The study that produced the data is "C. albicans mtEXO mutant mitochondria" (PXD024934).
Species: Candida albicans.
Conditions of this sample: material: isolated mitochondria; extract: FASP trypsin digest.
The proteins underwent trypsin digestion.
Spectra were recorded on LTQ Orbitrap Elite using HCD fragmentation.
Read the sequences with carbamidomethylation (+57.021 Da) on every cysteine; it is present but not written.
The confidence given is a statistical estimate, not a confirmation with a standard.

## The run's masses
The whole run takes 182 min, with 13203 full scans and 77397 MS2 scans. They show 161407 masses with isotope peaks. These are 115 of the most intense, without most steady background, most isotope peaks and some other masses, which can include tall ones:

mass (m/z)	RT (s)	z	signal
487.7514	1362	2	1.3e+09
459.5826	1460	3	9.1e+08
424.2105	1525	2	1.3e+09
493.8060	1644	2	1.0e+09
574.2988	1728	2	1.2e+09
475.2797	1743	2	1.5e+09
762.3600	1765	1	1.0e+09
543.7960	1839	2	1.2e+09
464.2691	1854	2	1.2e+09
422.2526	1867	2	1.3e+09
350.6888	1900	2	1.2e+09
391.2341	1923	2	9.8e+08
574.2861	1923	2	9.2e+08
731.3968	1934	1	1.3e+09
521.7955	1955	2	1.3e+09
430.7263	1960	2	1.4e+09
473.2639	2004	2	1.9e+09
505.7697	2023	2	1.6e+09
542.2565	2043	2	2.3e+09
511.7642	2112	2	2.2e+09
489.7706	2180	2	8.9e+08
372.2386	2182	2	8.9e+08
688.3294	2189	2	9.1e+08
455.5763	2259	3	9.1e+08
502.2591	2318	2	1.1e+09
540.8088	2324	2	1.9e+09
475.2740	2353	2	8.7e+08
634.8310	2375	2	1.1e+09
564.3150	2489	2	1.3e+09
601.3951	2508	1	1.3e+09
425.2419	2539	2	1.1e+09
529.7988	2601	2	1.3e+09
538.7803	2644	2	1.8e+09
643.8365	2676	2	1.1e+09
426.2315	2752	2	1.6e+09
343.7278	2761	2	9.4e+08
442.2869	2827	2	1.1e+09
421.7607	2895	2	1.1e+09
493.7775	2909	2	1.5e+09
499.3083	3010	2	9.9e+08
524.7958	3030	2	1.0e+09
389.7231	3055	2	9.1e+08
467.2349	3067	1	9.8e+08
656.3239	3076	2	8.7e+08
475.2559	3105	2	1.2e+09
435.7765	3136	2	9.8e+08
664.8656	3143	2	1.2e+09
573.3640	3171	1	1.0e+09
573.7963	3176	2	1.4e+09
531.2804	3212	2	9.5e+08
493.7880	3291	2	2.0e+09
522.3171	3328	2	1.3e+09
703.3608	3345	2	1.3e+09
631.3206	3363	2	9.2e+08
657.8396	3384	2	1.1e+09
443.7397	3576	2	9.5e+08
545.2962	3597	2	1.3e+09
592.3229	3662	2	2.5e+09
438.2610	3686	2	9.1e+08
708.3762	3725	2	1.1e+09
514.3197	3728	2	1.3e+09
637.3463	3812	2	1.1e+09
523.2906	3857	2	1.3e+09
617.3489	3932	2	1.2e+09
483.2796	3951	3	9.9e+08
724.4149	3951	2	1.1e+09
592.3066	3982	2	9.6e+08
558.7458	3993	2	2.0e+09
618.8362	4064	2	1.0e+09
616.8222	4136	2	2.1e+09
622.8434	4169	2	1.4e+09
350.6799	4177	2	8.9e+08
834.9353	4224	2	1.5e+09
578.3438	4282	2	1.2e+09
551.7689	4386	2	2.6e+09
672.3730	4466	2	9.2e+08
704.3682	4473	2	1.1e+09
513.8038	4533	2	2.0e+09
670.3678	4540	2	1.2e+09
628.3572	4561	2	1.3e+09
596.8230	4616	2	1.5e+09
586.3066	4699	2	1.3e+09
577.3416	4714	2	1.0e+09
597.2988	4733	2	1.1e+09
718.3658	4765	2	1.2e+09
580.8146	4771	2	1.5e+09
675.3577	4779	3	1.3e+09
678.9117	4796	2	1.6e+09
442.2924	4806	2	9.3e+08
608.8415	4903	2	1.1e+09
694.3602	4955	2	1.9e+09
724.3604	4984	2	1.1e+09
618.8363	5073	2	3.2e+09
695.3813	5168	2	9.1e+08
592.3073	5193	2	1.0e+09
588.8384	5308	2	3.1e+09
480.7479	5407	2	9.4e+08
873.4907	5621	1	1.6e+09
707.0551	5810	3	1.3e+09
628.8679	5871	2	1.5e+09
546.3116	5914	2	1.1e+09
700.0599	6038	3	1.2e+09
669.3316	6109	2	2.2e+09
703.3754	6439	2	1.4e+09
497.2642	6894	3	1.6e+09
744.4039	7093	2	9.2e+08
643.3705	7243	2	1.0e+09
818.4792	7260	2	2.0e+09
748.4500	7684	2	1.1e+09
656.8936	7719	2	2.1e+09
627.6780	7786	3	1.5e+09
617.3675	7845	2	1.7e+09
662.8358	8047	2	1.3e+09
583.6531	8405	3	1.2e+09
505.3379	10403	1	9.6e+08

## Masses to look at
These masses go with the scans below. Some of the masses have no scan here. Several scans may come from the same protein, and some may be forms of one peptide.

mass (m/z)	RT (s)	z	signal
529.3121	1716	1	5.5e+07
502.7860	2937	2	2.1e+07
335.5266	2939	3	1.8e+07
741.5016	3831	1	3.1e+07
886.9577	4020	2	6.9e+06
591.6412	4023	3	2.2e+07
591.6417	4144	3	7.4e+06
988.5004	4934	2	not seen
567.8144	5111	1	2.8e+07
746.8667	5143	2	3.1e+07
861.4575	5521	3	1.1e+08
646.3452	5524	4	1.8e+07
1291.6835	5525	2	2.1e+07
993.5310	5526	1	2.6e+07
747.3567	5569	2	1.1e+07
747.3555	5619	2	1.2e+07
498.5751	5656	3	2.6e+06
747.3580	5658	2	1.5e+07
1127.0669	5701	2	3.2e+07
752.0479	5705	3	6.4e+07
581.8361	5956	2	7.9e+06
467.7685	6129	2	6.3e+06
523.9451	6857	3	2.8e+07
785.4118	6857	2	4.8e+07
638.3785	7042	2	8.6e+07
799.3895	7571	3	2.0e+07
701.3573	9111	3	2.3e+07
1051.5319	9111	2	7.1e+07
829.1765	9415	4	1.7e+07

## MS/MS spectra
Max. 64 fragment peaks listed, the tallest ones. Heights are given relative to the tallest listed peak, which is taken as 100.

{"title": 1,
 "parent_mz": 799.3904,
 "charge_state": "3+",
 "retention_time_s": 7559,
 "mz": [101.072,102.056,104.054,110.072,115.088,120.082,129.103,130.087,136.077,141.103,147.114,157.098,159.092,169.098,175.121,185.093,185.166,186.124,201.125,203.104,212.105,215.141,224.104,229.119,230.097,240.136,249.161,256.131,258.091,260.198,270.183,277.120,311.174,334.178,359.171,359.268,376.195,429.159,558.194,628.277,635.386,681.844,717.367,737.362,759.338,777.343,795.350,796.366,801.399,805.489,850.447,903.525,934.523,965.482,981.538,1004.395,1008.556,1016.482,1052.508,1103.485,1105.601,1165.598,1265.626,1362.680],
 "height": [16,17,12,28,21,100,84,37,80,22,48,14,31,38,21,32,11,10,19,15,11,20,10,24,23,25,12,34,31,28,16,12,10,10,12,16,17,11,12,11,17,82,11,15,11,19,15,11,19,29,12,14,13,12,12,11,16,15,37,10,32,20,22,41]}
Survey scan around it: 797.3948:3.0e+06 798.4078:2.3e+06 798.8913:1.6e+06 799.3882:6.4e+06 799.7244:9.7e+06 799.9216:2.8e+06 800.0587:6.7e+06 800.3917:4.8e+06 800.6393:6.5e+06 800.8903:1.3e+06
Peak labels: [(147.114, "y1 +K"), (260.198, "y2 +L"), (359.268, "y3 +V"), (635.386, "y5 +FE"), (805.489, "y7 +GL"), (934.523, "y8 +E"), (1105.601, "y10 +GN"), (1265.626, "y11 +C"), (1362.680, "y12 +P"), (681.844, "y12^2"), (717.367, "y13^2 +A"), (801.399, "y15^2 +PA"), (203.104, "b2 +TT"), (795.350, "b8"), (129.103, "y1-H2O"), (130.087, "y1-NH3"), (185.093, "b2-H2O"), (256.131, "b3-H2O"), (777.343, "b8-H2O"), (1016.482, "b11-H2O"), (141.103, "int(PA-CO)"), (169.098, "int(PA)"), (201.125, "int(EV-CO)"), (229.119, "int(EV)"), (230.097, "int(PC-CO)"), (240.136, "int(PAA)"), (258.091, "int(PC)"), (277.120, "int(FE)"), (429.159, "int(PCGN)"), (102.056, "E immonium"), (120.082, "F immonium")]
Sequences that fit:
  TTAFGTSEPAAPCGNEGLFEVLK (99%)
Source protein: enoyl-[acyl-carrier-protein] reductase (ETR1, A0A1D8PIW1)

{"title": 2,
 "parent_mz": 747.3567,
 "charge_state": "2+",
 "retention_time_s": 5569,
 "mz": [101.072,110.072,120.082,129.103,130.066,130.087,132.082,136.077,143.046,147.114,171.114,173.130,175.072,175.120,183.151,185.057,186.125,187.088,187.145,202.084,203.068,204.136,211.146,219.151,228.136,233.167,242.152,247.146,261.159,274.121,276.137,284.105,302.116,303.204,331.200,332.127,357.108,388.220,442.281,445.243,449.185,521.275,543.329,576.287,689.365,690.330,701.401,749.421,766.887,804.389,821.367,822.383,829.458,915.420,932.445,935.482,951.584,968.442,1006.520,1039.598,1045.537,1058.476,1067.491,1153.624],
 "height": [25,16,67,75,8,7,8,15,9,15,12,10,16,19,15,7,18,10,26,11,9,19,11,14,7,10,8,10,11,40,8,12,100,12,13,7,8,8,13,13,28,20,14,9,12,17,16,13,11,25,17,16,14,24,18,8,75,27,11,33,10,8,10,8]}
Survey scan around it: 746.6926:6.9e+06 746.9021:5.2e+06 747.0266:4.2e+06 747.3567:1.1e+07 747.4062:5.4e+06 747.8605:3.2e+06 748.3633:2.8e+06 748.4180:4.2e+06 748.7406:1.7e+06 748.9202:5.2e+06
Peak labels: [(147.114, "y1 +K"), (204.136, "y2 +G"), (303.204, "y3 +V"), (689.365, "y8"), (804.389, "y9 +N[Deamidated]"), (932.445, "y10 +Q"), (1045.537, "y11 +I"), (302.116, "b2 +DW"), (449.185, "b3 +F"), (690.330, "b5 +IQ"), (129.103, "y1-H2O"), (130.087, "y1-NH3"), (186.125, "y2-H2O"), (915.420, "y10-NH3"), (284.105, "b2-H2O"), (274.121, "a2"), (228.136, "int(AVG)"), (101.072, "Q immonium"), (120.082, "F immonium")]
Sequences that fit:
  DWFIQN[Deamidated]GGNSAVGK (98%)
Source protein: enoyl-[acyl-carrier-protein] reductase (ETR1, A0A1D8PIW1)

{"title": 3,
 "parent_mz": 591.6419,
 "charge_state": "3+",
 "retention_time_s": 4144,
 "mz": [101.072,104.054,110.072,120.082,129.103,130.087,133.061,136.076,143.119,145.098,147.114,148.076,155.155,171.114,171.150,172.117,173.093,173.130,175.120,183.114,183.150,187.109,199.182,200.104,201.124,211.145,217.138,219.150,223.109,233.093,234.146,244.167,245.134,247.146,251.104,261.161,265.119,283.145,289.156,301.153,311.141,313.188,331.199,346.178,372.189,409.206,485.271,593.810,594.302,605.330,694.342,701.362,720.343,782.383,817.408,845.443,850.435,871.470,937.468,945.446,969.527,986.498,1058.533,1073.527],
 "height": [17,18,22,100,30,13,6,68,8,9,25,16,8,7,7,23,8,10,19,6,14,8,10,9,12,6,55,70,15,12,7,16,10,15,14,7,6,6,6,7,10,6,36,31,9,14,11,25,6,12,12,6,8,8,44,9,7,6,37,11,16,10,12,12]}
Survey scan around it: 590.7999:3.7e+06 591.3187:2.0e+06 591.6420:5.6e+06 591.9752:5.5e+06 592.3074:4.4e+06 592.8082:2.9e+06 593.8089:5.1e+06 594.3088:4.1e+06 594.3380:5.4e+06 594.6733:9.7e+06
Peak labels: [(147.114, "y1 +K"), (244.167, "y2 +P"), (187.109, "y3^2 +E"), (782.383, "y7"), (945.446, "y8 +Y"), (1058.533, "y9 +L"), (245.134, "b2 +MI"), (346.178, "b3 +T"), (129.103, "y1-H2O"), (130.087, "y1-NH3"), (217.138, "a2"), (301.153, "int(TAQ)"), (372.189, "int(TAQA)"), (101.072, "Q immonium"), (104.054, "M immonium"), (110.072, "H immonium"), (136.076, "Y immonium")]
Sequences that fit:
  MITAQAVLYSQHGEPK (99%)
Source protein: enoyl-[acyl-carrier-protein] reductase (ETR1, A0A1D8PIW1)
Probable co-eluting peptide: FVSGVSFEPSK/2 at m/z 592.31, with y2 234.146, b2 247.146, y3 331.199, y6 694.342, y8 850.435, y9 937.468

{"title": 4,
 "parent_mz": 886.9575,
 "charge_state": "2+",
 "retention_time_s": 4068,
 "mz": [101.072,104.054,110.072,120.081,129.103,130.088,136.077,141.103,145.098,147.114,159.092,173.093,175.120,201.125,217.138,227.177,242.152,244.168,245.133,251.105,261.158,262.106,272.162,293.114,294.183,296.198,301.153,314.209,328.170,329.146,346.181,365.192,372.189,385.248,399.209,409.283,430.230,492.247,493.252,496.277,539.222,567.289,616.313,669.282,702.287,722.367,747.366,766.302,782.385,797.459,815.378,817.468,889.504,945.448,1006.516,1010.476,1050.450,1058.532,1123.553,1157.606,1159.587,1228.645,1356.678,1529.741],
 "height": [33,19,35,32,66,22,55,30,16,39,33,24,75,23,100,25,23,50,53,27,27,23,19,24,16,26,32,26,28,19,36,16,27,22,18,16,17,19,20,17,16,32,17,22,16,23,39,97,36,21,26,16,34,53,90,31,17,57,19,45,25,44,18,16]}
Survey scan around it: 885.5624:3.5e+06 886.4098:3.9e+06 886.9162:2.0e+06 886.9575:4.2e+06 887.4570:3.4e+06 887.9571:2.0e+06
Same neutral mass as scan 3, in a different charge state. Shared peaks include that scan's b2, b3, y1, y2, y7, y8 and y9.
Peak labels: [(147.114, "y1 +K"), (244.168, "y2 +P"), (430.230, "y4 +GE"), (567.289, "y5 +H"), (782.385, "y7 +SQ"), (945.448, "y8 +Y"), (1058.532, "y9 +L"), (1157.606, "y10 +V"), (1228.645, "y11 +A"), (1356.678, "y12 +Q"), (245.133, "b2 +MI"), (346.181, "b3 +T"), (616.313, "b6 +AQA"), (1529.741, "b14"), (129.103, "y1-H2O"), (130.088, "y1-NH3"), (328.170, "b3-H2O"), (399.209, "b4-H2O"), (217.138, "a2"), (301.153, "int(TAQ)"), (372.189, "int(TAQA)"), (492.247, "int(LYSQ)"), (101.072, "Q immonium"), (104.054, "M immonium"), (110.072, "H immonium"), (136.077, "Y immonium")]
Sequences that fit:
  MITAQAVLYSQHGEPK (99%)
Source protein: enoyl-[acyl-carrier-protein] reductase (ETR1, A0A1D8PIW1)

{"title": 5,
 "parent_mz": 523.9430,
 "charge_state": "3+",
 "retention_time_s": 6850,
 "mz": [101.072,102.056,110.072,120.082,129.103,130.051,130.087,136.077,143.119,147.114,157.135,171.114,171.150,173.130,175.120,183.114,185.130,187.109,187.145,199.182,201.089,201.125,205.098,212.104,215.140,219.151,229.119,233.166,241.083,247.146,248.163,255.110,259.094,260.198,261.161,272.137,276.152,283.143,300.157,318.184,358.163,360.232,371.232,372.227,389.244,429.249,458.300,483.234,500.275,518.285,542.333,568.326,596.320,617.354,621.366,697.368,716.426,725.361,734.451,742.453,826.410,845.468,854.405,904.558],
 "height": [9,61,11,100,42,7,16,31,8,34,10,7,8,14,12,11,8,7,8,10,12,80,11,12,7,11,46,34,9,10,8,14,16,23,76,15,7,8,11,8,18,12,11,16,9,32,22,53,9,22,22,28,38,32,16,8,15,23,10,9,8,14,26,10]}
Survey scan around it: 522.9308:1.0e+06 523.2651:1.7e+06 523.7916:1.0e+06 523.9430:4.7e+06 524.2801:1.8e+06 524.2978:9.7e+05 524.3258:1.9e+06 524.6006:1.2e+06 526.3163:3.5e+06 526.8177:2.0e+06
Peak labels: [(147.114, "y1 +K"), (260.198, "y2 +L"), (389.244, "y3 +E"), (518.285, "y4 +E"), (617.354, "y5 +V"), (716.426, "y6 +V"), (845.468, "y7 +E"), (272.137, "b2 +DR"), (483.234, "b4 +PN"), (596.320, "b5 +L"), (725.361, "b6 +E"), (854.405, "b7 +E"), (129.103, "y1-H2O"), (130.087, "y1-NH3"), (371.232, "y3-H2O"), (500.275, "y4-H2O"), (255.110, "b2-NH3"), (568.326, "a5"), (697.368, "a6"), (826.410, "a7"), (358.163, "int(EEV)"), (102.056, "E immonium")]
Sequences that fit:
  DRPNLEEVVEELK (99%)
Source protein: enoyl-[acyl-carrier-protein] reductase (ETR1, A0A1D8PIW1)
Probable co-eluting peptide: DLAEVTGAASLIGPGAK/3 at m/z 523.96, with b2 229.119, b3 300.157, y4 372.227, y5 429.249, y6 542.333, y8 742.453

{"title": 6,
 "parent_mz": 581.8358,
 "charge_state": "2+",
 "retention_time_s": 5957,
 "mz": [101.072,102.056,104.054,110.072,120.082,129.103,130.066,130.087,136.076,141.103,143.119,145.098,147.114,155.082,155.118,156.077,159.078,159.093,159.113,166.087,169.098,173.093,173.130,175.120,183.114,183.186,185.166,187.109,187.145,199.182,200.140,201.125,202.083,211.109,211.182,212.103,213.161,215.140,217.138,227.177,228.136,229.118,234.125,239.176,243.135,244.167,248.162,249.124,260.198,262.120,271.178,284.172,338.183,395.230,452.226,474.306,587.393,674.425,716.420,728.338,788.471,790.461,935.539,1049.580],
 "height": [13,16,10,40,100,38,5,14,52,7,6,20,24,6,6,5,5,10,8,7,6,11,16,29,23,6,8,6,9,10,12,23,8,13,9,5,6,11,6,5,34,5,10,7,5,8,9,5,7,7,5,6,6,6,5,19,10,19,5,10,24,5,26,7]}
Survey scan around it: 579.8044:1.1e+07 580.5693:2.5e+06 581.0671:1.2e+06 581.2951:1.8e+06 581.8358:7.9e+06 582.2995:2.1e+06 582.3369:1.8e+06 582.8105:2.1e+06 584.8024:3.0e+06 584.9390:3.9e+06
Peak labels: [(175.120, "y1 +R"), (474.306, "y4 +SVI"), (587.393, "y5 +I"), (674.425, "y6 +S"), (788.471, "y7 +N"), (935.539, "y8 +F"), (1049.580, "y9 +N"), (228.136, "b2 +LN"), (271.178, "y2-NH3"), (211.109, "b2-NH3"), (200.140, "a2"), (120.082, "F immonium")]
Sequences that fit:
  LNFNSISVIR (99%)
Source protein: enoyl-[acyl-carrier-protein] reductase (ETR1, A0A1D8PIW1)

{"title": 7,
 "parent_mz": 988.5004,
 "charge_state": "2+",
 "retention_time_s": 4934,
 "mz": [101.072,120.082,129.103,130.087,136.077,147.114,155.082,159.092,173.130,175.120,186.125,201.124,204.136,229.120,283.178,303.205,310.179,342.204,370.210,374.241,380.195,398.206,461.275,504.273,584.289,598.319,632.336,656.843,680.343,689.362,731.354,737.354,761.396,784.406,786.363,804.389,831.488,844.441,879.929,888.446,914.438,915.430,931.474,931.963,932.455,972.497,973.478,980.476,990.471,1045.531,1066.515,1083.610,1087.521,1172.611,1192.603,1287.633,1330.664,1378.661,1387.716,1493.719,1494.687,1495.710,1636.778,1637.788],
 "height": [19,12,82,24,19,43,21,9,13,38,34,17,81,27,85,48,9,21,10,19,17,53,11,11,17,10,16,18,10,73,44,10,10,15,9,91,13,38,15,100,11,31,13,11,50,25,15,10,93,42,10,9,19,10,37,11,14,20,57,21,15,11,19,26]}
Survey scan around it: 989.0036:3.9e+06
Relative to scan 2, the neutral mass is about 482.29 Da heavier. The peaks in common include that scan's y1, y2, y3, y8, y9, y10 and y11. Moved by the same mass: that scan's b2 to 784.406 (b7 here), b3 to 931.474 (b8 here), b5 to 1172.611 (b10 here).
Peak labels: [(147.114, "y1 +K"), (204.136, "y2 +G"), (303.205, "y3 +V"), (374.241, "y4 +A"), (461.275, "y5 +S"), (632.336, "y7 +GN"), (689.362, "y8 +G"), (804.389, "y9 +N[Deamidated]"), (932.455, "y10 +Q"), (1045.531, "y11 +I"), (1192.603, "y12 +F"), (1378.661, "y13 +W"), (1493.719, "y14 +D"), (888.446, "y17^2 +PGK"), (931.963, "y18^2 +S"), (201.124, "b2 +LS"), (598.319, "b6"), (784.406, "b7 +W"), (931.474, "b8 +F"), (1172.611, "b10 +IQ"), (1287.633, "b11 +N[Deamidated]"), (129.103, "y1-H2O"), (130.087, "y1-NH3"), (186.125, "y2-H2O"), (915.430, "y10-NH3"), (879.929, "y17-NH3^2"), (914.438, "b8-NH3"), (173.130, "a2"), (155.082, "int(PG)"), (283.178, "int(PGK)"), (370.210, "int(SPGK)"), (398.206, "int(PGKD)"), (584.289, "int(PGKDW)"), (731.354, "int(PGKDWF)"), (101.072, "Q immonium"), (120.082, "F immonium"), (159.092, "W immonium")]
Sequences that fit:
  LSPGKDWFIQN[Deamidated]GGNSAVGK (99%)
Source protein: enoyl-[acyl-carrier-protein] reductase (ETR1, A0A1D8PIW1)

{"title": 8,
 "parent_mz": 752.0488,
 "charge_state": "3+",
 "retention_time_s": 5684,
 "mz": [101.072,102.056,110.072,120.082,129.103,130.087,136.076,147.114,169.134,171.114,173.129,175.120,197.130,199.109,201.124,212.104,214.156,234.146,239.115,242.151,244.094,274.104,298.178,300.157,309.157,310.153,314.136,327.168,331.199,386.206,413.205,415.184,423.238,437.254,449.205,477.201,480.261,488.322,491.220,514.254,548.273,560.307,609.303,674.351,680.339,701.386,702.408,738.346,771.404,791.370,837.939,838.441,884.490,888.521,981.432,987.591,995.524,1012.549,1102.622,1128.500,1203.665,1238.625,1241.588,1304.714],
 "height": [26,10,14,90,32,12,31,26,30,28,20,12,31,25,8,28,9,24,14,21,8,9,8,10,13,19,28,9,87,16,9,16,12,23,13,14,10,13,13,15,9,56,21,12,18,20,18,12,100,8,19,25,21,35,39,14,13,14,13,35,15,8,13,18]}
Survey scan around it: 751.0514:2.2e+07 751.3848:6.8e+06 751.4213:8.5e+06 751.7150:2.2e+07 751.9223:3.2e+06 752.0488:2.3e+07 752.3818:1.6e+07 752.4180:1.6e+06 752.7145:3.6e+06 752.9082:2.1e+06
Peak labels: [(147.114, "y1 +K"), (234.146, "y2 +S"), (560.307, "y5 +PTQ"), (674.351, "y6 +N"), (771.404, "y7 +P"), (386.206, "y7^2"), (884.490, "y8 +L"), (1012.549, "y9 +Q"), (239.115, "b2 +TH"), (310.153, "b3 +A"), (423.238, "b4 +L"), (480.261, "b5 +G"), (609.303, "b6 +E"), (738.346, "b7 +E"), (981.432, "b9 +QD"), (491.220, "b9^2"), (1128.500, "b10 +F"), (1241.588, "b11 +I"), (129.103, "y1-H2O"), (130.087, "y1-NH3"), (995.524, "y9-NH3"), (171.114, "int(LG)"), (199.109, "int(PT)"), (212.104, "int(PN)"), (214.156, "int(IQ-CO)"), (242.151, "int(IQ)"), (244.094, "int(QD)"), (300.157, "int(LGE)"), (309.157, "int(PNP)"), (327.168, "int(PTQ)"), (101.072, "Q immonium"), (102.056, "E immonium"), (110.072, "H immonium"), (120.082, "F immonium")]
Sequences that fit:
  THALGEEQDFIQLPNPTQSK as its M+1 isotope (99%)
Source protein: enoyl-[acyl-carrier-protein] reductase (ETR1, A0A1D8PIW1)

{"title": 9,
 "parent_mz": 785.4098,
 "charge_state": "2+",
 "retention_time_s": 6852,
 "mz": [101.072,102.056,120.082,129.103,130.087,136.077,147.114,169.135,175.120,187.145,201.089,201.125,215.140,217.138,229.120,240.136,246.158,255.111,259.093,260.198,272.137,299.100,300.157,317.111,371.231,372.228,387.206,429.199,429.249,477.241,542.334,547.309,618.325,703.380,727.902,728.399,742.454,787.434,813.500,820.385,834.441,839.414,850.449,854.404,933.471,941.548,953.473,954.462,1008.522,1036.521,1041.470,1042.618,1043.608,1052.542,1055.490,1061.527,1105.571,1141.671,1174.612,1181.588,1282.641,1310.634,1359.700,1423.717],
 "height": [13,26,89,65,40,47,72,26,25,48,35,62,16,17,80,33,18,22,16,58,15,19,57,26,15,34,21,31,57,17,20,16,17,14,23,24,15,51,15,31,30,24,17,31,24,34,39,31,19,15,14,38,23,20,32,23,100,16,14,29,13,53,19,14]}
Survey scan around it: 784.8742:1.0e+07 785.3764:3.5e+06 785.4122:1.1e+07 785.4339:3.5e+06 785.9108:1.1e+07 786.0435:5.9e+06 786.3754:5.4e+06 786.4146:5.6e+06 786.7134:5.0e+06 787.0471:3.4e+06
The same neutral mass as scan 5, in a different charge state and at about the same time. Recurring here: that scan's b2, b7, y1 and y2.
Peak labels: [(147.114, "y1 +K"), (260.198, "y2 +L"), (727.902, "y12^2"), (272.137, "b2 +DR"), (854.404, "b7"), (953.473, "b8 +V"), (477.241, "b8^2"), (1052.542, "b9 +V"), (1181.588, "b10 +E"), (1310.634, "b11 +E"), (1423.717, "b12 +L"), (129.103, "y1-H2O"), (130.087, "y1-NH3"), (371.231, "y3-H2O"), (255.111, "b2-NH3"), (1282.641, "a11"), (102.056, "E immonium"), (728.399, "y12^2 isotope")]
Sequences that fit:
  DRPNLEEVVEELK (90%)
Source protein: enoyl-[acyl-carrier-protein] reductase (ETR1, A0A1D8PIW1)
Probable co-eluting peptide: DLAEVTGAASLIGPGAK/2 at m/z 785.43, with b2 229.120, b3 300.157, y4 372.228, b4 429.199, y5 429.249, y6 542.334, y8 742.454, y11 941.548, y13 1141.671

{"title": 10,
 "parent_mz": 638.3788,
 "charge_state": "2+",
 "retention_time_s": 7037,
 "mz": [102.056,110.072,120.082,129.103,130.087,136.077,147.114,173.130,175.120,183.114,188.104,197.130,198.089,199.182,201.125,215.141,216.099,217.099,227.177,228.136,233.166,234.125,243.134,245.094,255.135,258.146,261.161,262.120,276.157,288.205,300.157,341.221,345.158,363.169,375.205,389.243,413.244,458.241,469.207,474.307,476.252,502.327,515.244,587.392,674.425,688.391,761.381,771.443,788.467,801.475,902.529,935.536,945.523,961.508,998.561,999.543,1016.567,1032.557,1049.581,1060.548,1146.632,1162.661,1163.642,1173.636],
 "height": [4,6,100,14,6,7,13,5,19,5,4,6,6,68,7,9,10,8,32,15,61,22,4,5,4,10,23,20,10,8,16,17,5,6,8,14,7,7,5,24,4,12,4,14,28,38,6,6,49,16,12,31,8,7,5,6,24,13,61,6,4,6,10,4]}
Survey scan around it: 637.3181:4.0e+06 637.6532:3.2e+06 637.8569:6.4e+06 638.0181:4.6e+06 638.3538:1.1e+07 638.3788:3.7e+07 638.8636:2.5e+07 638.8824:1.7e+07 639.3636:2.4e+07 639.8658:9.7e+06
Against scan 6, the neutral mass is about 113.09 Da heavier. The peaks in common include scan 6's y1, y4, y5, y6, y7, y8 and y9. Moved by the same mass: scan 6's b2 to 341.221 (b3 here).
Peak labels: [(175.120, "y1 +R"), (288.205, "y2 +I"), (474.307, "y4 +SV"), (587.392, "y5 +I"), (674.425, "y6 +S"), (788.467, "y7 +N"), (935.536, "y8 +F"), (1049.581, "y9 +N"), (1162.661, "y10 +L"), (227.177, "b2 +LL"), (341.221, "b3 +N"), (771.443, "y7-NH3"), (1032.557, "y9-NH3"), (199.182, "a2"), (173.130, "int(SI-CO)"), (183.114, "int(SI-H2O)"), (201.125, "int(SI)"), (228.136, "int(LN)"), (234.125, "int(NF-CO)"), (262.120, "int(NF)"), (120.082, "F immonium")]
Sequences that fit:
  LLNFNSISVIR (99%)
Source protein: enoyl-[acyl-carrier-protein] reductase (ETR1, A0A1D8PIW1)
Probable co-eluting peptide: IFNTIGEILEK/2 at m/z 638.86, with y1 147.114, b2 261.161, y2 276.157, b3 375.205, y3 389.243, b4 476.252, y4 502.327, y6 688.391, y7 801.475, y8 902.529, y9 1016.567, y10 1163.642

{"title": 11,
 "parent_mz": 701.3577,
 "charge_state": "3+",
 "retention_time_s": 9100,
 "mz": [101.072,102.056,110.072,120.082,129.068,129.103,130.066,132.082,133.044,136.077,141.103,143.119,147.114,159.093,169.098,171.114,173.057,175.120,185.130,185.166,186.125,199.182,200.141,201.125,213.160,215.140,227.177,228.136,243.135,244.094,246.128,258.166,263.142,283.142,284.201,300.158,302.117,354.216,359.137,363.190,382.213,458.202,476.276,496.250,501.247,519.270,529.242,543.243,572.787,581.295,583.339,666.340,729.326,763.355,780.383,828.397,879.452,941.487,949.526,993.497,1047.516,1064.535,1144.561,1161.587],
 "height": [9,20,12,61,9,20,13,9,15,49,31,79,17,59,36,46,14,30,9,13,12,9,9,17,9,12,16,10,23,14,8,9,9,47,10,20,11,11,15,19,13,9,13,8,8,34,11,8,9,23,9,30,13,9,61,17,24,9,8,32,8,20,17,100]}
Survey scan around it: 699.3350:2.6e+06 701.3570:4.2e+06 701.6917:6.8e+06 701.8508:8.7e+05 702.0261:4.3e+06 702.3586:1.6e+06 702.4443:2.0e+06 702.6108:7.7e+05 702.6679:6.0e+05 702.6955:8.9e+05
Peak labels: [(175.120, "y1 +R"), (519.270, "y4 +GTW"), (666.340, "y5 +F"), (780.383, "y6 +N"), (879.452, "y7 +V"), (993.497, "y8 +N"), (1064.535, "y9 +A"), (1161.587, "y10 +P"), (581.295, "y10^2"), (171.114, "b2 +GL"), (300.158, "b3 +E"), (543.243, "b6 +AGD"), (729.326, "b7 +W"), (828.397, "b8 +V"), (941.487, "b9 +I"), (763.355, "y6-NH3"), (1047.516, "y9-NH3"), (1144.561, "y10-NH3"), (572.787, "y10-NH3^2"), (143.119, "a2"), (101.072, "int(AG-CO)"), (129.068, "int(AG)"), (141.103, "int(PA-CO)"), (169.098, "int(PA)"), (173.057, "int(GD)"), (185.166, "int(VI-CO)"), (213.160, "int(VI)"), (215.140, "int(LE-CO)"), (243.135, "int(LE)"), (244.094, "int(AGD)"), (283.142, "int(PAN)"), (302.117, "int(DW)"), (359.137, "int(GDW)"), (382.213, "int(PANV)"), (102.056, "E immonium"), (120.082, "F immonium"), (159.093, "W immonium")]
Sequences that fit:
  GLEAGDWVIPANVNFGTWR (99%)
Source protein: enoyl-[acyl-carrier-protein] reductase (ETR1, A0A1D8PIW1)

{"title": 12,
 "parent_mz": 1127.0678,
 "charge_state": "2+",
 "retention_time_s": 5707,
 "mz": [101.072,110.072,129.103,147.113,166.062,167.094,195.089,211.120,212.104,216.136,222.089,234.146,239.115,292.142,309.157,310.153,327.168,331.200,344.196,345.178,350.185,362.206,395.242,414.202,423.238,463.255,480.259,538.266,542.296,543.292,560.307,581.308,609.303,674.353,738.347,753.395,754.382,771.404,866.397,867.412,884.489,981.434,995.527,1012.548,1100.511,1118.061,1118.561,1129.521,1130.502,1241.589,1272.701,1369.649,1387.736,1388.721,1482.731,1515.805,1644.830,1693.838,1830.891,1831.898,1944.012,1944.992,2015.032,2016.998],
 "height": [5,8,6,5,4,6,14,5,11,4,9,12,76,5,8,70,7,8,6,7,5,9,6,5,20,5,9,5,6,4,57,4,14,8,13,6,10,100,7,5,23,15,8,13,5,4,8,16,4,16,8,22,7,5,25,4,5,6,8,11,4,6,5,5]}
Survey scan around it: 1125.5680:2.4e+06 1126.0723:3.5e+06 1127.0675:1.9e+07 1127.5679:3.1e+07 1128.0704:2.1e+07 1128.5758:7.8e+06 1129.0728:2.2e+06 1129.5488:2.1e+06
Peak labels: [(147.113, "y1 +K"), (234.146, "y2 +S"), (362.206, "y3 +Q"), (463.255, "y4 +T"), (560.307, "y5 +P"), (674.353, "y6 +N"), (771.404, "y7 +P"), (884.489, "y8 +L"), (1012.548, "y9 +Q"), (1272.701, "y11 +FI"), (1387.736, "y12 +D"), (1644.830, "y14 +EQ"), (1830.891, "y16 +GE"), (2015.032, "y18 +AL"), (239.115, "b2 +TH"), (310.153, "b3 +A"), (423.238, "b4 +L"), (480.259, "b5 +G"), (609.303, "b6 +E"), (738.347, "b7 +E"), (981.434, "b9 +QD"), (1241.589, "b11 +FI"), (1369.649, "b12 +Q"), (1482.731, "b13 +L"), (1693.838, "b15 +PN"), (129.103, "y1-H2O"), (216.136, "y2-H2O"), (344.196, "y3-H2O"), (345.178, "y3-NH3"), (542.296, "y5-H2O"), (753.395, "y7-H2O"), (754.382, "y7-NH3"), (995.527, "y9-NH3"), (292.142, "b3-H2O"), (211.120, "a2"), (395.242, "a4"), (581.308, "a6"), (1118.061, "prec-H2O^2"), (1118.561, "prec-NH3^2"), (212.104, "int(PN)"), (309.157, "int(PNP)"), (327.168, "int(PTQ)"), (414.202, "int(PTQS)"), (538.266, "int(PNPTQ)"), (101.072, "Q immonium"), (110.072, "H immonium"), (1831.898, "y16 isotope")]
Sequences that fit:
  THALGEEQDFIQLPNPTQSK (99%)
Source protein: enoyl-[acyl-carrier-protein] reductase (ETR1, A0A1D8PIW1)

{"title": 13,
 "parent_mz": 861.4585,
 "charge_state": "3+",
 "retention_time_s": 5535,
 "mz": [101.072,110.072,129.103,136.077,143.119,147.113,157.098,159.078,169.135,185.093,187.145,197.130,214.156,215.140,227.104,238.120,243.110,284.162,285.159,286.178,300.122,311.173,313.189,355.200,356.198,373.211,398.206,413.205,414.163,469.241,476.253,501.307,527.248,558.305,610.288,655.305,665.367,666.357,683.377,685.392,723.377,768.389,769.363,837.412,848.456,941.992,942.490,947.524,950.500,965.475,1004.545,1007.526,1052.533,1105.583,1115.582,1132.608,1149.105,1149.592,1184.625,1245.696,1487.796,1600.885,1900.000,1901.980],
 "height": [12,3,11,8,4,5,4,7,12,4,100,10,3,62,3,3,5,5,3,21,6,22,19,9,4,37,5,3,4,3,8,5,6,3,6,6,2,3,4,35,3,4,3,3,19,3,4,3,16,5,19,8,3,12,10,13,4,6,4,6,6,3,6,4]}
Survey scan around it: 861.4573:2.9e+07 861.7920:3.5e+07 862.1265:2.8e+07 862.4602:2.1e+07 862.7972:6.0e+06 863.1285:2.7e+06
Peak labels: [(147.113, "y1 +K"), (501.307, "y4 +KPE"), (685.392, "y6 +PS"), (848.456, "y7 +Y"), (947.524, "y8 +V"), (1004.545, "y9 +G"), (1132.608, "y10 +Q"), (1245.696, "y11 +I"), (1487.796, "y13 +NQ"), (1600.885, "y14 +I"), (1900.000, "y17 +PSD"), (950.500, "y17^2"), (1007.526, "y18^2 +N"), (1149.105, "y21^2 +SPV"), (1184.625, "y22^2 +A"), (215.140, "b2 +TL"), (286.178, "b3 +A"), (373.211, "b4 +S"), (683.377, "b7 +PVN"), (1105.583, "b21^2"), (129.103, "y1-H2O"), (1115.582, "y10-NH3"), (941.992, "y17-NH3^2"), (197.130, "b2-H2O"), (355.200, "b4-H2O"), (665.367, "b7-H2O"), (187.145, "a2"), (157.098, "int(GV)"), (159.078, "int(AS)"), (185.093, "int(SP)"), (227.104, "int(PE)"), (243.110, "int(NQ)"), (284.162, "int(SPV)"), (285.159, "int(QGV)"), (300.122, "int(PSD)"), (311.173, "int(PVN)"), (313.189, "int(PSK)"), (356.198, "int(INQ)"), (398.206, "int(SPVN)"), (413.205, "int(PSDI)"), (414.163, "int(NPSD)"), (476.253, "int(YPSK)"), (527.248, "int(PSDIN)"), (610.288, "int(PVNPSD)"), (655.305, "int(PSDINQ)"), (101.072, "Q immonium"), (136.077, "Y immonium"), (942.490, "y17-NH3^2 isotope")]
Sequences that fit:
  TLASPVNPSDINQIQGVYPSKPEK (99%)
Source protein: enoyl-[acyl-carrier-protein] reductase (ETR1, A0A1D8PIW1)

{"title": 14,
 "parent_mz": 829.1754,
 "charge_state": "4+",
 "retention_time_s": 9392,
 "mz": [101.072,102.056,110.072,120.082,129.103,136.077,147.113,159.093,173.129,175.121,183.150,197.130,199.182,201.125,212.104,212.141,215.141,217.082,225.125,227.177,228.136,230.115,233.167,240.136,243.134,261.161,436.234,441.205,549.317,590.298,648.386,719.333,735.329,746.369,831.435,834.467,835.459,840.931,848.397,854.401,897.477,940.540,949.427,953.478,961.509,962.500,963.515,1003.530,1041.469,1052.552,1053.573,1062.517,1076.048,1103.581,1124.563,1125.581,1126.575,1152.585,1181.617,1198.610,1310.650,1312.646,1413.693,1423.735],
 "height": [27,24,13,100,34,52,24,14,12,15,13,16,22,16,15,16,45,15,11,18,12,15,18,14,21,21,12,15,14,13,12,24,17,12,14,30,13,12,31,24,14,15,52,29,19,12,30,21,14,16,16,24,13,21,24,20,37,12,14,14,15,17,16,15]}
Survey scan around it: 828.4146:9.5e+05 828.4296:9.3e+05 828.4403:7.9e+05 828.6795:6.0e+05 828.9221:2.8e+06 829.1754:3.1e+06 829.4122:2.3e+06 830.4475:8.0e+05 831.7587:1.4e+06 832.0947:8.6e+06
Peak labels: [(147.113, "y1 +K"), (590.298, "y5"), (719.333, "y6 +E"), (848.397, "y7 +E"), (949.427, "y8 +T"), (1062.517, "y9 +I"), (854.401, "b7"), (953.478, "b8 +V"), (1052.552, "b9 +V"), (1310.650, "b11 +EE"), (1423.735, "b12 +L"), (840.931, "b14^2 +KE"), (897.477, "b15^2 +L"), (961.509, "b17^2 +GA"), (1076.048, "b19^2 +TQ"), (1125.581, "b20^2 +V"), (129.103, "y1-H2O"), (1003.530, "b18-NH3^2"), (212.104, "int(GAT-H2O)"), (230.115, "int(GAT)"), (101.072, "Q immonium"), (102.056, "E immonium")]
Sequences that fit:
  DRPNLEEVVEELKELGATQVITEEQNNSK as its M+2 isotope (90%)
Source protein: enoyl-[acyl-carrier-protein] reductase (ETR1, A0A1D8PIW1)

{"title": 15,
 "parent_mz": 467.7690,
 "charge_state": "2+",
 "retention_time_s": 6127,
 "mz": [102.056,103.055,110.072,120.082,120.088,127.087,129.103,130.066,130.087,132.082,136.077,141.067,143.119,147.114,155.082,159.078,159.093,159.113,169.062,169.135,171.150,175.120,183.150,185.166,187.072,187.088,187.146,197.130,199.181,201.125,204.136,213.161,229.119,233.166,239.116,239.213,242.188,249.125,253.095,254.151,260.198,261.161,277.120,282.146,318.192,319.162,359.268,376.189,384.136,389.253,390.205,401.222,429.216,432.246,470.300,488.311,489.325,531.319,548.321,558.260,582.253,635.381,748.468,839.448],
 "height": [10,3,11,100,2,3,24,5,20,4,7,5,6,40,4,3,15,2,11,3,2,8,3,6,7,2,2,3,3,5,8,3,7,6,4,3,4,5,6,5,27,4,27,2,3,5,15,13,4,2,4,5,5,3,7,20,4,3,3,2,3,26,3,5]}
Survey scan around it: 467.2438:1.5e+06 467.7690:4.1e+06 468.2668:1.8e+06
Relative to scan 1, the neutral mass is about 1461.63 Da lighter. Recurring here: that scan's y1, y2, y3 and y5.
Peak labels: [(147.114, "y1 +K"), (260.198, "y2 +L"), (359.268, "y3 +V"), (488.311, "y4 +E"), (635.381, "y5 +F"), (318.192, "y5^2"), (748.468, "y6 +L"), (187.072, "b2 +EG"), (129.103, "y1-H2O"), (130.087, "y1-NH3"), (242.188, "y2-H2O"), (470.300, "y4-H2O"), (169.062, "b2-H2O"), (282.146, "b3-H2O"), (429.216, "b4-H2O"), (558.260, "b5-H2O"), (102.056, "a1"), (159.078, "a2"), (185.166, "int(VL-CO)"), (201.125, "int(EV-CO)"), (213.161, "int(VL)"), (229.119, "int(EV)"), (233.166, "int(LF-CO)"), (249.125, "int(FE-CO)"), (261.161, "int(LF)"), (277.120, "int(FE)"), (376.189, "int(FEV)"), (390.205, "int(LFE)"), (120.082, "F immonium")]
Sequences that fit:
  EGLFEVLK (99%)
Source protein: enoyl-[acyl-carrier-protein] reductase (ETR1, A0A1D8PIW1)

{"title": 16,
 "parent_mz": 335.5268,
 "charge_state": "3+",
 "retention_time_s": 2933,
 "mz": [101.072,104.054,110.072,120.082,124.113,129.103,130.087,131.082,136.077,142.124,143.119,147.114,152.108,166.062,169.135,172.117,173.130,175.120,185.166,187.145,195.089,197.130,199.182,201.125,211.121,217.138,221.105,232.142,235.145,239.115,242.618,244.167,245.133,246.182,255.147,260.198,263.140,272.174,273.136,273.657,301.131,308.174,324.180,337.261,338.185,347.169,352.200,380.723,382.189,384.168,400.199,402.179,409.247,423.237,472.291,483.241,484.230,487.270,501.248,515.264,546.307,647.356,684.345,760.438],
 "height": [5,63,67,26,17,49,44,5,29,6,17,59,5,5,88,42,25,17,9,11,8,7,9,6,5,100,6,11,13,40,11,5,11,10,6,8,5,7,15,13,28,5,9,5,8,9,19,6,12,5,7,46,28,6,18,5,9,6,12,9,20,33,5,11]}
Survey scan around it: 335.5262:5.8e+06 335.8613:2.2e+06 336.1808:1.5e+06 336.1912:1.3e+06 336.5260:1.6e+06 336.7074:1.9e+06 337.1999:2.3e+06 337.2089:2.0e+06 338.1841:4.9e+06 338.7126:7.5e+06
Peak labels: [(147.114, "y1 +K"), (246.182, "y2 +V"), (409.247, "y3 +Y"), (546.307, "y4 +H"), (273.657, "y4^2"), (647.356, "y5 +T"), (324.180, "y5^2"), (760.438, "y6 +L"), (380.723, "y6^2"), (245.133, "b2 +LM"), (129.103, "y1-H2O"), (130.087, "y1-NH3"), (217.138, "a2"), (211.121, "int(TH-CO)"), (221.105, "int(TH-H2O)"), (235.145, "int(YV-CO)"), (239.115, "int(TH)"), (263.140, "int(YV)"), (273.136, "int(HY-CO)"), (301.131, "int(HY)"), (352.200, "int(LTH)"), (384.168, "int(THY-H2O)"), (400.199, "int(HYV)"), (402.179, "int(THY)"), (483.241, "int(MLTH)"), (501.248, "int(THYV)"), (515.264, "int(LTHY)"), (104.054, "M immonium"), (110.072, "H immonium"), (136.077, "Y immonium")]
Sequences that fit:
  LMLTHYVK (99%)
Source protein: enoyl-[acyl-carrier-protein] reductase (ETR1, A0A1D8PIW1)

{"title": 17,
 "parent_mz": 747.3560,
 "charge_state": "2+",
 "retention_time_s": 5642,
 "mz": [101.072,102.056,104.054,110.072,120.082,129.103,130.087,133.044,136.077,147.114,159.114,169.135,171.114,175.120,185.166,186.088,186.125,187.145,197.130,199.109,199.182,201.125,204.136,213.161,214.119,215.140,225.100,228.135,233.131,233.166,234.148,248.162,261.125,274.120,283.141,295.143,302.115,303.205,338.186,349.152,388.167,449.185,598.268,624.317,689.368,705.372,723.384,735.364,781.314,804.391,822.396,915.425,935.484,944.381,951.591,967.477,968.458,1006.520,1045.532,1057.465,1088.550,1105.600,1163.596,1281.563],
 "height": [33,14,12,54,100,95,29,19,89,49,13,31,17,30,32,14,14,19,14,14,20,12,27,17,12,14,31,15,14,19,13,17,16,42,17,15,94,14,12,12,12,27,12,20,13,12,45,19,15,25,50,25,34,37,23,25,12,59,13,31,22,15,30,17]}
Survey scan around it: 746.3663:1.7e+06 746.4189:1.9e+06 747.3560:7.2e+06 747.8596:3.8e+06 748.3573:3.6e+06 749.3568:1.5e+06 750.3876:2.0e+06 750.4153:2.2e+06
The same precursor as scan 2. The peaks in common include scan 2's b2, b3, y1, y2, y3, y8, y9 and y11.
Peak labels: [(147.114, "y1 +K"), (204.136, "y2 +G"), (303.205, "y3 +V"), (689.368, "y8"), (804.391, "y9 +N[Deamidated]"), (1045.532, "y11 +IQ"), (302.115, "b2 +DW"), (449.185, "b3 +F"), (129.103, "y1-H2O"), (130.087, "y1-NH3"), (186.125, "y2-H2O"), (915.425, "y10-NH3"), (274.120, "a2"), (228.135, "int(AVG)"), (101.072, "Q immonium"), (120.082, "F immonium")]
Sequences that fit:
  DWFIQN[Deamidated]GGNSAVGK (98%)
Source protein: enoyl-[acyl-carrier-protein] reductase (ETR1, A0A1D8PIW1)

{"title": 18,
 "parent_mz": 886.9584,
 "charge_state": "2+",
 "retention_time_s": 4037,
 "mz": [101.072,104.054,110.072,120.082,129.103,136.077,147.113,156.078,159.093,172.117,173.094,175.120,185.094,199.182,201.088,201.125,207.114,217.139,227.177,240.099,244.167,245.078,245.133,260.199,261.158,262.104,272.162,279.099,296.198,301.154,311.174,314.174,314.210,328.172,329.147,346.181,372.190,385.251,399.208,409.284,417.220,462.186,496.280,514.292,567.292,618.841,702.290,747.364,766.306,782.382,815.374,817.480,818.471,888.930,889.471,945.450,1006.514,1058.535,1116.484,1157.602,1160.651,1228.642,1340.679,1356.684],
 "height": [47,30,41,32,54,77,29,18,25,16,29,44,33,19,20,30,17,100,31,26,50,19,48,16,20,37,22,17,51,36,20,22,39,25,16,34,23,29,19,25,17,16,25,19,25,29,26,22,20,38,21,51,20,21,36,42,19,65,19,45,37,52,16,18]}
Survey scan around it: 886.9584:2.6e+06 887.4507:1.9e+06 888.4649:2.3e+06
The same neutral mass as scan 3, in a different charge state, but 2 min earlier. Shared peaks include that scan's b2, b3, y1, y2, y7, y8 and y9.
Peak labels: [(147.113, "y1 +K"), (244.167, "y2 +P"), (567.292, "y5 +HGE"), (782.382, "y7 +SQ"), (945.450, "y8 +Y"), (1058.535, "y9 +L"), (1157.602, "y10 +V"), (1228.642, "y11 +A"), (245.133, "b2 +MI"), (346.181, "b3 +T"), (417.220, "b4 +A"), (129.103, "y1-H2O"), (328.172, "b3-H2O"), (399.208, "b4-H2O"), (217.139, "a2"), (301.154, "int(TAQ)"), (372.190, "int(TAQA)"), (101.072, "Q immonium"), (104.054, "M immonium"), (110.072, "H immonium"), (136.077, "Y immonium")]
Sequences that fit:
  MITAQAVLYSQHGEPK (99%)
Source protein: enoyl-[acyl-carrier-protein] reductase (ETR1, A0A1D8PIW1)

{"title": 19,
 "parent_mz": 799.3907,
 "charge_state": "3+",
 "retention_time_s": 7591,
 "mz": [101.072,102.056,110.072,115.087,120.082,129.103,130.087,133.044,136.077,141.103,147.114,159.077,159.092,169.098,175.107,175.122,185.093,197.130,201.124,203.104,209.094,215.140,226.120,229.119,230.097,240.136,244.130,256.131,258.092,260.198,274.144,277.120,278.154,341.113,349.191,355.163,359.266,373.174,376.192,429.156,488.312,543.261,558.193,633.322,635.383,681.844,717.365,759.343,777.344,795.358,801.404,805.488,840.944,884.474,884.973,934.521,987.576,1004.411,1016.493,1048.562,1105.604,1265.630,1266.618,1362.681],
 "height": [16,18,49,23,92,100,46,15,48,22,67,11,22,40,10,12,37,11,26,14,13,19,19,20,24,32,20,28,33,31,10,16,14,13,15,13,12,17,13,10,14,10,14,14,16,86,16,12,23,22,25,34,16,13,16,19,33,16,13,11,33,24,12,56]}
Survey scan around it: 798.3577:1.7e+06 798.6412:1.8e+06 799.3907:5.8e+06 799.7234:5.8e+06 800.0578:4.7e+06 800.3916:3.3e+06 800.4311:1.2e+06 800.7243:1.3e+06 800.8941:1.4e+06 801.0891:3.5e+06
The same precursor as scan 1. The peaks in common include scan 1's y7, y8, y10, y11, y12, y12^2, y13^2 and y15^2.
Peak labels: [(147.114, "y1 +K"), (260.198, "y2 +L"), (359.266, "y3 +V"), (488.312, "y4 +E"), (635.383, "y5 +F"), (805.488, "y7 +GL"), (934.521, "y8 +E"), (1048.562, "y9 +N"), (1105.604, "y10 +G"), (1265.630, "y11 +C"), (633.322, "y11^2"), (1362.681, "y12 +P"), (681.844, "y12^2"), (717.365, "y13^2 +A"), (801.404, "y15^2 +PA"), (203.104, "b2 +TT"), (274.144, "b3 +A"), (795.358, "b8"), (129.103, "y1-H2O"), (130.087, "y1-NH3"), (185.093, "b2-H2O"), (256.131, "b3-H2O"), (777.344, "b8-H2O"), (175.107, "a2"), (141.103, "int(PA-CO)"), (159.077, "int(GT)"), (169.098, "int(PA)"), (201.124, "int(EV-CO)"), (229.119, "int(EV)"), (230.097, "int(PC-CO)"), (240.136, "int(PAA)"), (258.092, "int(PC)"), (277.120, "int(FE)"), (376.192, "int(FEV)"), (429.156, "int(PCGN)"), (102.056, "E immonium"), (120.082, "F immonium"), (133.044, "C(cam) immonium")]
Sequences that fit:
  TTAFGTSEPAAPCGNEGLFEVLK (99%)
Source protein: enoyl-[acyl-carrier-protein] reductase (ETR1, A0A1D8PIW1)

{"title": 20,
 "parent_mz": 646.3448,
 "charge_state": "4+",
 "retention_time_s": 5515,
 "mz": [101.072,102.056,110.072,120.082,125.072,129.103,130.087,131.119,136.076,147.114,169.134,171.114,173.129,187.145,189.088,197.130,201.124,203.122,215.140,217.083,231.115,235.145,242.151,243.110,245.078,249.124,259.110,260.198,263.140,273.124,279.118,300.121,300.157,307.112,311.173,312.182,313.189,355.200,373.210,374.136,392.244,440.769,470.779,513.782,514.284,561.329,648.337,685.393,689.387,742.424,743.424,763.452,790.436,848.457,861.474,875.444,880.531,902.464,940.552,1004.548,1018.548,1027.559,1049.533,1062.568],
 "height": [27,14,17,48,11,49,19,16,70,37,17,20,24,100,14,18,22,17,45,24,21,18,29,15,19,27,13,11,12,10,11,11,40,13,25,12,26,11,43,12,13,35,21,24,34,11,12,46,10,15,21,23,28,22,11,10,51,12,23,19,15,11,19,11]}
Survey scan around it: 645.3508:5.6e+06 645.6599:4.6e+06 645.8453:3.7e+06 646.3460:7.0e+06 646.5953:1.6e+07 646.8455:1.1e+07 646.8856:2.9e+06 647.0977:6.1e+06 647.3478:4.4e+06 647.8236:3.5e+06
The same neutral mass as scan 13, at another charge and at about the same time. The peaks in common include scan 13's b2, b4, y1, y6, y7 and y9.
Peak labels: [(147.114, "y1 +K"), (685.393, "y6"), (848.457, "y7 +Y"), (1004.548, "y9 +GV"), (215.140, "b2 +TL"), (373.210, "b4 +AS"), (129.103, "y1-H2O"), (130.087, "y1-NH3"), (242.151, "y4-H2O^2"), (197.130, "b2-H2O"), (355.200, "b4-H2O"), (187.145, "a2"), (300.121, "int(PSD)"), (311.173, "int(PVN)"), (313.189, "int(PSK)"), (101.072, "Q immonium"), (102.056, "E immonium"), (136.076, "Y immonium")]
Sequences that fit:
  TLASPVNPSDINQIQGVYPSKPEK (90%)
Source protein: enoyl-[acyl-carrier-protein] reductase (ETR1, A0A1D8PIW1)

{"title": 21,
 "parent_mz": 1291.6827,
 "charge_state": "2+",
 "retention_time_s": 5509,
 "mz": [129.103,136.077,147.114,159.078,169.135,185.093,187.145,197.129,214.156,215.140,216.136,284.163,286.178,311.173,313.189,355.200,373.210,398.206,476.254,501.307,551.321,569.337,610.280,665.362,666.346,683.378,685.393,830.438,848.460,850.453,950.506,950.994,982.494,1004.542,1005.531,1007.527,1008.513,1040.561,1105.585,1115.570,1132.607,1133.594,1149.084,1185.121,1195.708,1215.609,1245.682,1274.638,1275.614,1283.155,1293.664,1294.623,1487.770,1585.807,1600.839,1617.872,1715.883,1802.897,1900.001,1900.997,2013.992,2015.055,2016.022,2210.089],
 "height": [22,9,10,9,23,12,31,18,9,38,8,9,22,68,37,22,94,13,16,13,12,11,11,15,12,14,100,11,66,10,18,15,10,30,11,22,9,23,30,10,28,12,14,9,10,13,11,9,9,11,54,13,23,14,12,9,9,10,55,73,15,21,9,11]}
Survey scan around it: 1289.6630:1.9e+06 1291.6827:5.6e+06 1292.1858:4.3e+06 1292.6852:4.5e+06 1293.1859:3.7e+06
Same neutral mass as scan 20, at another charge and at about the same time. Recurring here: scan 20's b2, b4, y1, y6, y7 and y9.
Peak labels: [(147.114, "y1 +K"), (501.307, "y4 +KPE"), (685.393, "y6 +PS"), (848.460, "y7 +Y"), (1004.542, "y9 +GV"), (1132.607, "y10 +Q"), (1245.682, "y11 +I"), (1487.770, "y13 +NQ"), (1600.839, "y14 +I"), (1715.883, "y15 +D"), (1802.897, "y16 +S"), (1900.001, "y17 +P"), (950.506, "y17^2"), (2013.992, "y18 +N"), (1007.527, "y18^2"), (1149.084, "y21^2 +SPV"), (215.140, "b2 +TL"), (286.178, "b3 +A"), (373.210, "b4 +S"), (569.337, "b6 +PV"), (683.378, "b7 +N"), (982.494, "b10 +PSD"), (1105.585, "b21^2"), (129.103, "y1-H2O"), (830.438, "y7-H2O"), (1115.570, "y10-NH3"), (197.129, "b2-H2O"), (355.200, "b4-H2O"), (551.321, "b6-H2O"), (665.362, "b7-H2O"), (666.346, "b7-NH3"), (187.145, "a2"), (1283.155, "prec-NH3^2"), (159.078, "int(AS)"), (185.093, "int(SP)"), (216.136, "int(SK)"), (284.163, "int(SPV)"), (311.173, "int(PVN)"), (313.189, "int(PSK)"), (398.206, "int(SPVN)"), (476.254, "int(YPSK)"), (136.077, "Y immonium"), (1900.997, "y17 isotope")]
Sequences that fit:
  TLASPVNPSDINQIQGVYPSKPEK (99%)
Source protein: enoyl-[acyl-carrier-protein] reductase (ETR1, A0A1D8PIW1)

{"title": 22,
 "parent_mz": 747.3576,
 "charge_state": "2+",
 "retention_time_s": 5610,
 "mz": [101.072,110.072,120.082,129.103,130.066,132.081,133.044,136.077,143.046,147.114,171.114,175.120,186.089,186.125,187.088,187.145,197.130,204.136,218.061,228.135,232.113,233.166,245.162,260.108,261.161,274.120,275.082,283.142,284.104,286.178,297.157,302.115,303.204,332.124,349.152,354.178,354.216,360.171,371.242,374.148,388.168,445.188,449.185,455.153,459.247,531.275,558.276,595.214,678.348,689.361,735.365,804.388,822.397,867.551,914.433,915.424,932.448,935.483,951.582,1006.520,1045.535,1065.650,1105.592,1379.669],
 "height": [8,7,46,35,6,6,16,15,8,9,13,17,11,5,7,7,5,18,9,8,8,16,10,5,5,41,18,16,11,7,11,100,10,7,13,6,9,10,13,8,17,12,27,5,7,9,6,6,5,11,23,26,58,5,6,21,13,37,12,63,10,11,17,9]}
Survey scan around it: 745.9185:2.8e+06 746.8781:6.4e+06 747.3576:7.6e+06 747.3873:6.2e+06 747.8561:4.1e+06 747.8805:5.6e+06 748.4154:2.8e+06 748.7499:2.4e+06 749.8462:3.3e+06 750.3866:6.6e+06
Same precursor as scan 2. Shared peaks include scan 2's b3, y1, y2, y3, y8, y9, y10 and y11.
Peak labels: [(147.114, "y1 +K"), (204.136, "y2 +G"), (303.204, "y3 +V"), (689.361, "y8"), (804.388, "y9 +N[Deamidated]"), (932.448, "y10 +Q"), (1045.535, "y11 +I"), (302.115, "b2 +DW"), (449.185, "b3 +F"), (129.103, "y1-H2O"), (186.125, "y2-H2O"), (286.178, "y3-NH3"), (914.433, "y10-H2O"), (915.424, "y10-NH3"), (284.104, "b2-H2O"), (274.120, "a2"), (228.135, "int(AVG)"), (101.072, "Q immonium"), (120.082, "F immonium")]
Sequences that fit:
  DWFIQN[Deamidated]GGNSAVGK (98%)
Source protein: enoyl-[acyl-carrier-protein] reductase (ETR1, A0A1D8PIW1)

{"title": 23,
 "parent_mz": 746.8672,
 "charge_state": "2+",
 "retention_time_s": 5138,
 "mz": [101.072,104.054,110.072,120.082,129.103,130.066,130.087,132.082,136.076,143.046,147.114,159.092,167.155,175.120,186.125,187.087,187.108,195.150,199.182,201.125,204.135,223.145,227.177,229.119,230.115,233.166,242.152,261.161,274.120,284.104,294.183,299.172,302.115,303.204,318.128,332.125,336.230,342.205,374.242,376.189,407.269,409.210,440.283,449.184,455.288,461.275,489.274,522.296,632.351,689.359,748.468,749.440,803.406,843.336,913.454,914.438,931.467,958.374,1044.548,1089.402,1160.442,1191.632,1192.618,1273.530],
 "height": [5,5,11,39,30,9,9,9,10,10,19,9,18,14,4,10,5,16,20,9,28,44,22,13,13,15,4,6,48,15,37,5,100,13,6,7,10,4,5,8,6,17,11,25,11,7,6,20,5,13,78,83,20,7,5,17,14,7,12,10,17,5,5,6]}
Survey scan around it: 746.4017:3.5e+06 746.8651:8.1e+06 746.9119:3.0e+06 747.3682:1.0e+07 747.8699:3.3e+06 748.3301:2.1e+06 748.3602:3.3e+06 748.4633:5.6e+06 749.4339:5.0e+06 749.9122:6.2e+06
Compared with scan 17, this peptide measures about 0.98 Da lighter. Shared peaks include that scan's b2, b3, y1, y2, y3 and y8. Moved by the same mass: that scan's y9 to 803.406, y11 to 1044.548.
Peak labels: [(147.114, "y1 +K"), (204.135, "y2 +G"), (303.204, "y3 +V"), (374.242, "y4 +A"), (461.275, "y5 +S"), (689.359, "y8 +GGN"), (803.406, "y9 +N"), (931.467, "y10 +Q"), (1044.548, "y11 +I"), (302.115, "b2 +DW"), (449.184, "b3 +F"), (129.103, "y1-H2O"), (130.087, "y1-NH3"), (186.125, "y2-H2O"), (187.108, "y2-NH3"), (913.454, "y10-H2O"), (914.438, "y10-NH3"), (284.104, "b2-H2O"), (274.120, "a2"), (101.072, "Q immonium"), (120.082, "F immonium"), (159.092, "W immonium")]
Sequences that fit:
  DWFIQNGGNSAVGK (99%)
Source protein: enoyl-[acyl-carrier-protein] reductase (ETR1, A0A1D8PIW1)

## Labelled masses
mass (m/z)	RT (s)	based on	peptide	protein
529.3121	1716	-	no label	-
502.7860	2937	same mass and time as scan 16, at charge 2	LMLTHYVK	ETR1
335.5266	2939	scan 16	LMLTHYVK	ETR1
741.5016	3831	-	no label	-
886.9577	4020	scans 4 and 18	MITAQAVLYSQHGEPK	ETR1
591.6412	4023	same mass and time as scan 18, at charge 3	MITAQAVLYSQHGEPK	ETR1
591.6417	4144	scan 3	MITAQAVLYSQHGEPK	ETR1
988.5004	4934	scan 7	LSPGKDWFIQN[Deamidated]GGNSAVGK	ETR1
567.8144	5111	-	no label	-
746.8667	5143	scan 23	DWFIQNGGNSAVGK	ETR1
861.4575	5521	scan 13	TLASPVNPSDINQIQGVYPSKPEK	ETR1
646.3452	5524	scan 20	TLASPVNPSDINQIQGVYPSKPEK	ETR1
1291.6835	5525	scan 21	TLASPVNPSDINQIQGVYPSKPEK	ETR1
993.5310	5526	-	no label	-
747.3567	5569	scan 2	DWFIQN[Deamidated]GGNSAVGK	ETR1
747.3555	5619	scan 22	DWFIQN[Deamidated]GGNSAVGK	ETR1
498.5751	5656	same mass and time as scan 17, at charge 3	DWFIQN[Deamidated]GGNSAVGK	ETR1
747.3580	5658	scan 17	DWFIQN[Deamidated]GGNSAVGK	ETR1
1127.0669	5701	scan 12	THALGEEQDFIQLPNPTQSK	ETR1
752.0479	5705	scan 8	THALGEEQDFIQLPNPTQSK as its M+1 isotope	ETR1
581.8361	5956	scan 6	LNFNSISVIR	ETR1
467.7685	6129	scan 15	EGLFEVLK	ETR1
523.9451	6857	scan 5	DRPNLEEVVEELK	ETR1
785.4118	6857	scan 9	DRPNLEEVVEELK	ETR1
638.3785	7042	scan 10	LLNFNSISVIR	ETR1
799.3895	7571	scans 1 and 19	TTAFGTSEPAAPCGNEGLFEVLK	ETR1
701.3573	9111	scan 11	GLEAGDWVIPANVNFGTWR	ETR1
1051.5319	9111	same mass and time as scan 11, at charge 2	GLEAGDWVIPANVNFGTWR	ETR1
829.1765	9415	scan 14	DRPNLEEVVEELKELGATQVITEEQNNSK as its M+2 isotope	ETR1

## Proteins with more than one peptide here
- Scans 1, 2, 3, 4, 5, 6, 7, 8, 9, 10, 11, 12, 13, 14, 15, 16, 17, 18, 19, 20, 21, 22 and 23: 13 peptides of enoyl-[acyl-carrier-protein] reductase (ETR1, A0A1D8PIW1). These scans cover residues 1-16, 40-86, 93-131, 156-182 and 190-229 of its 364 residues.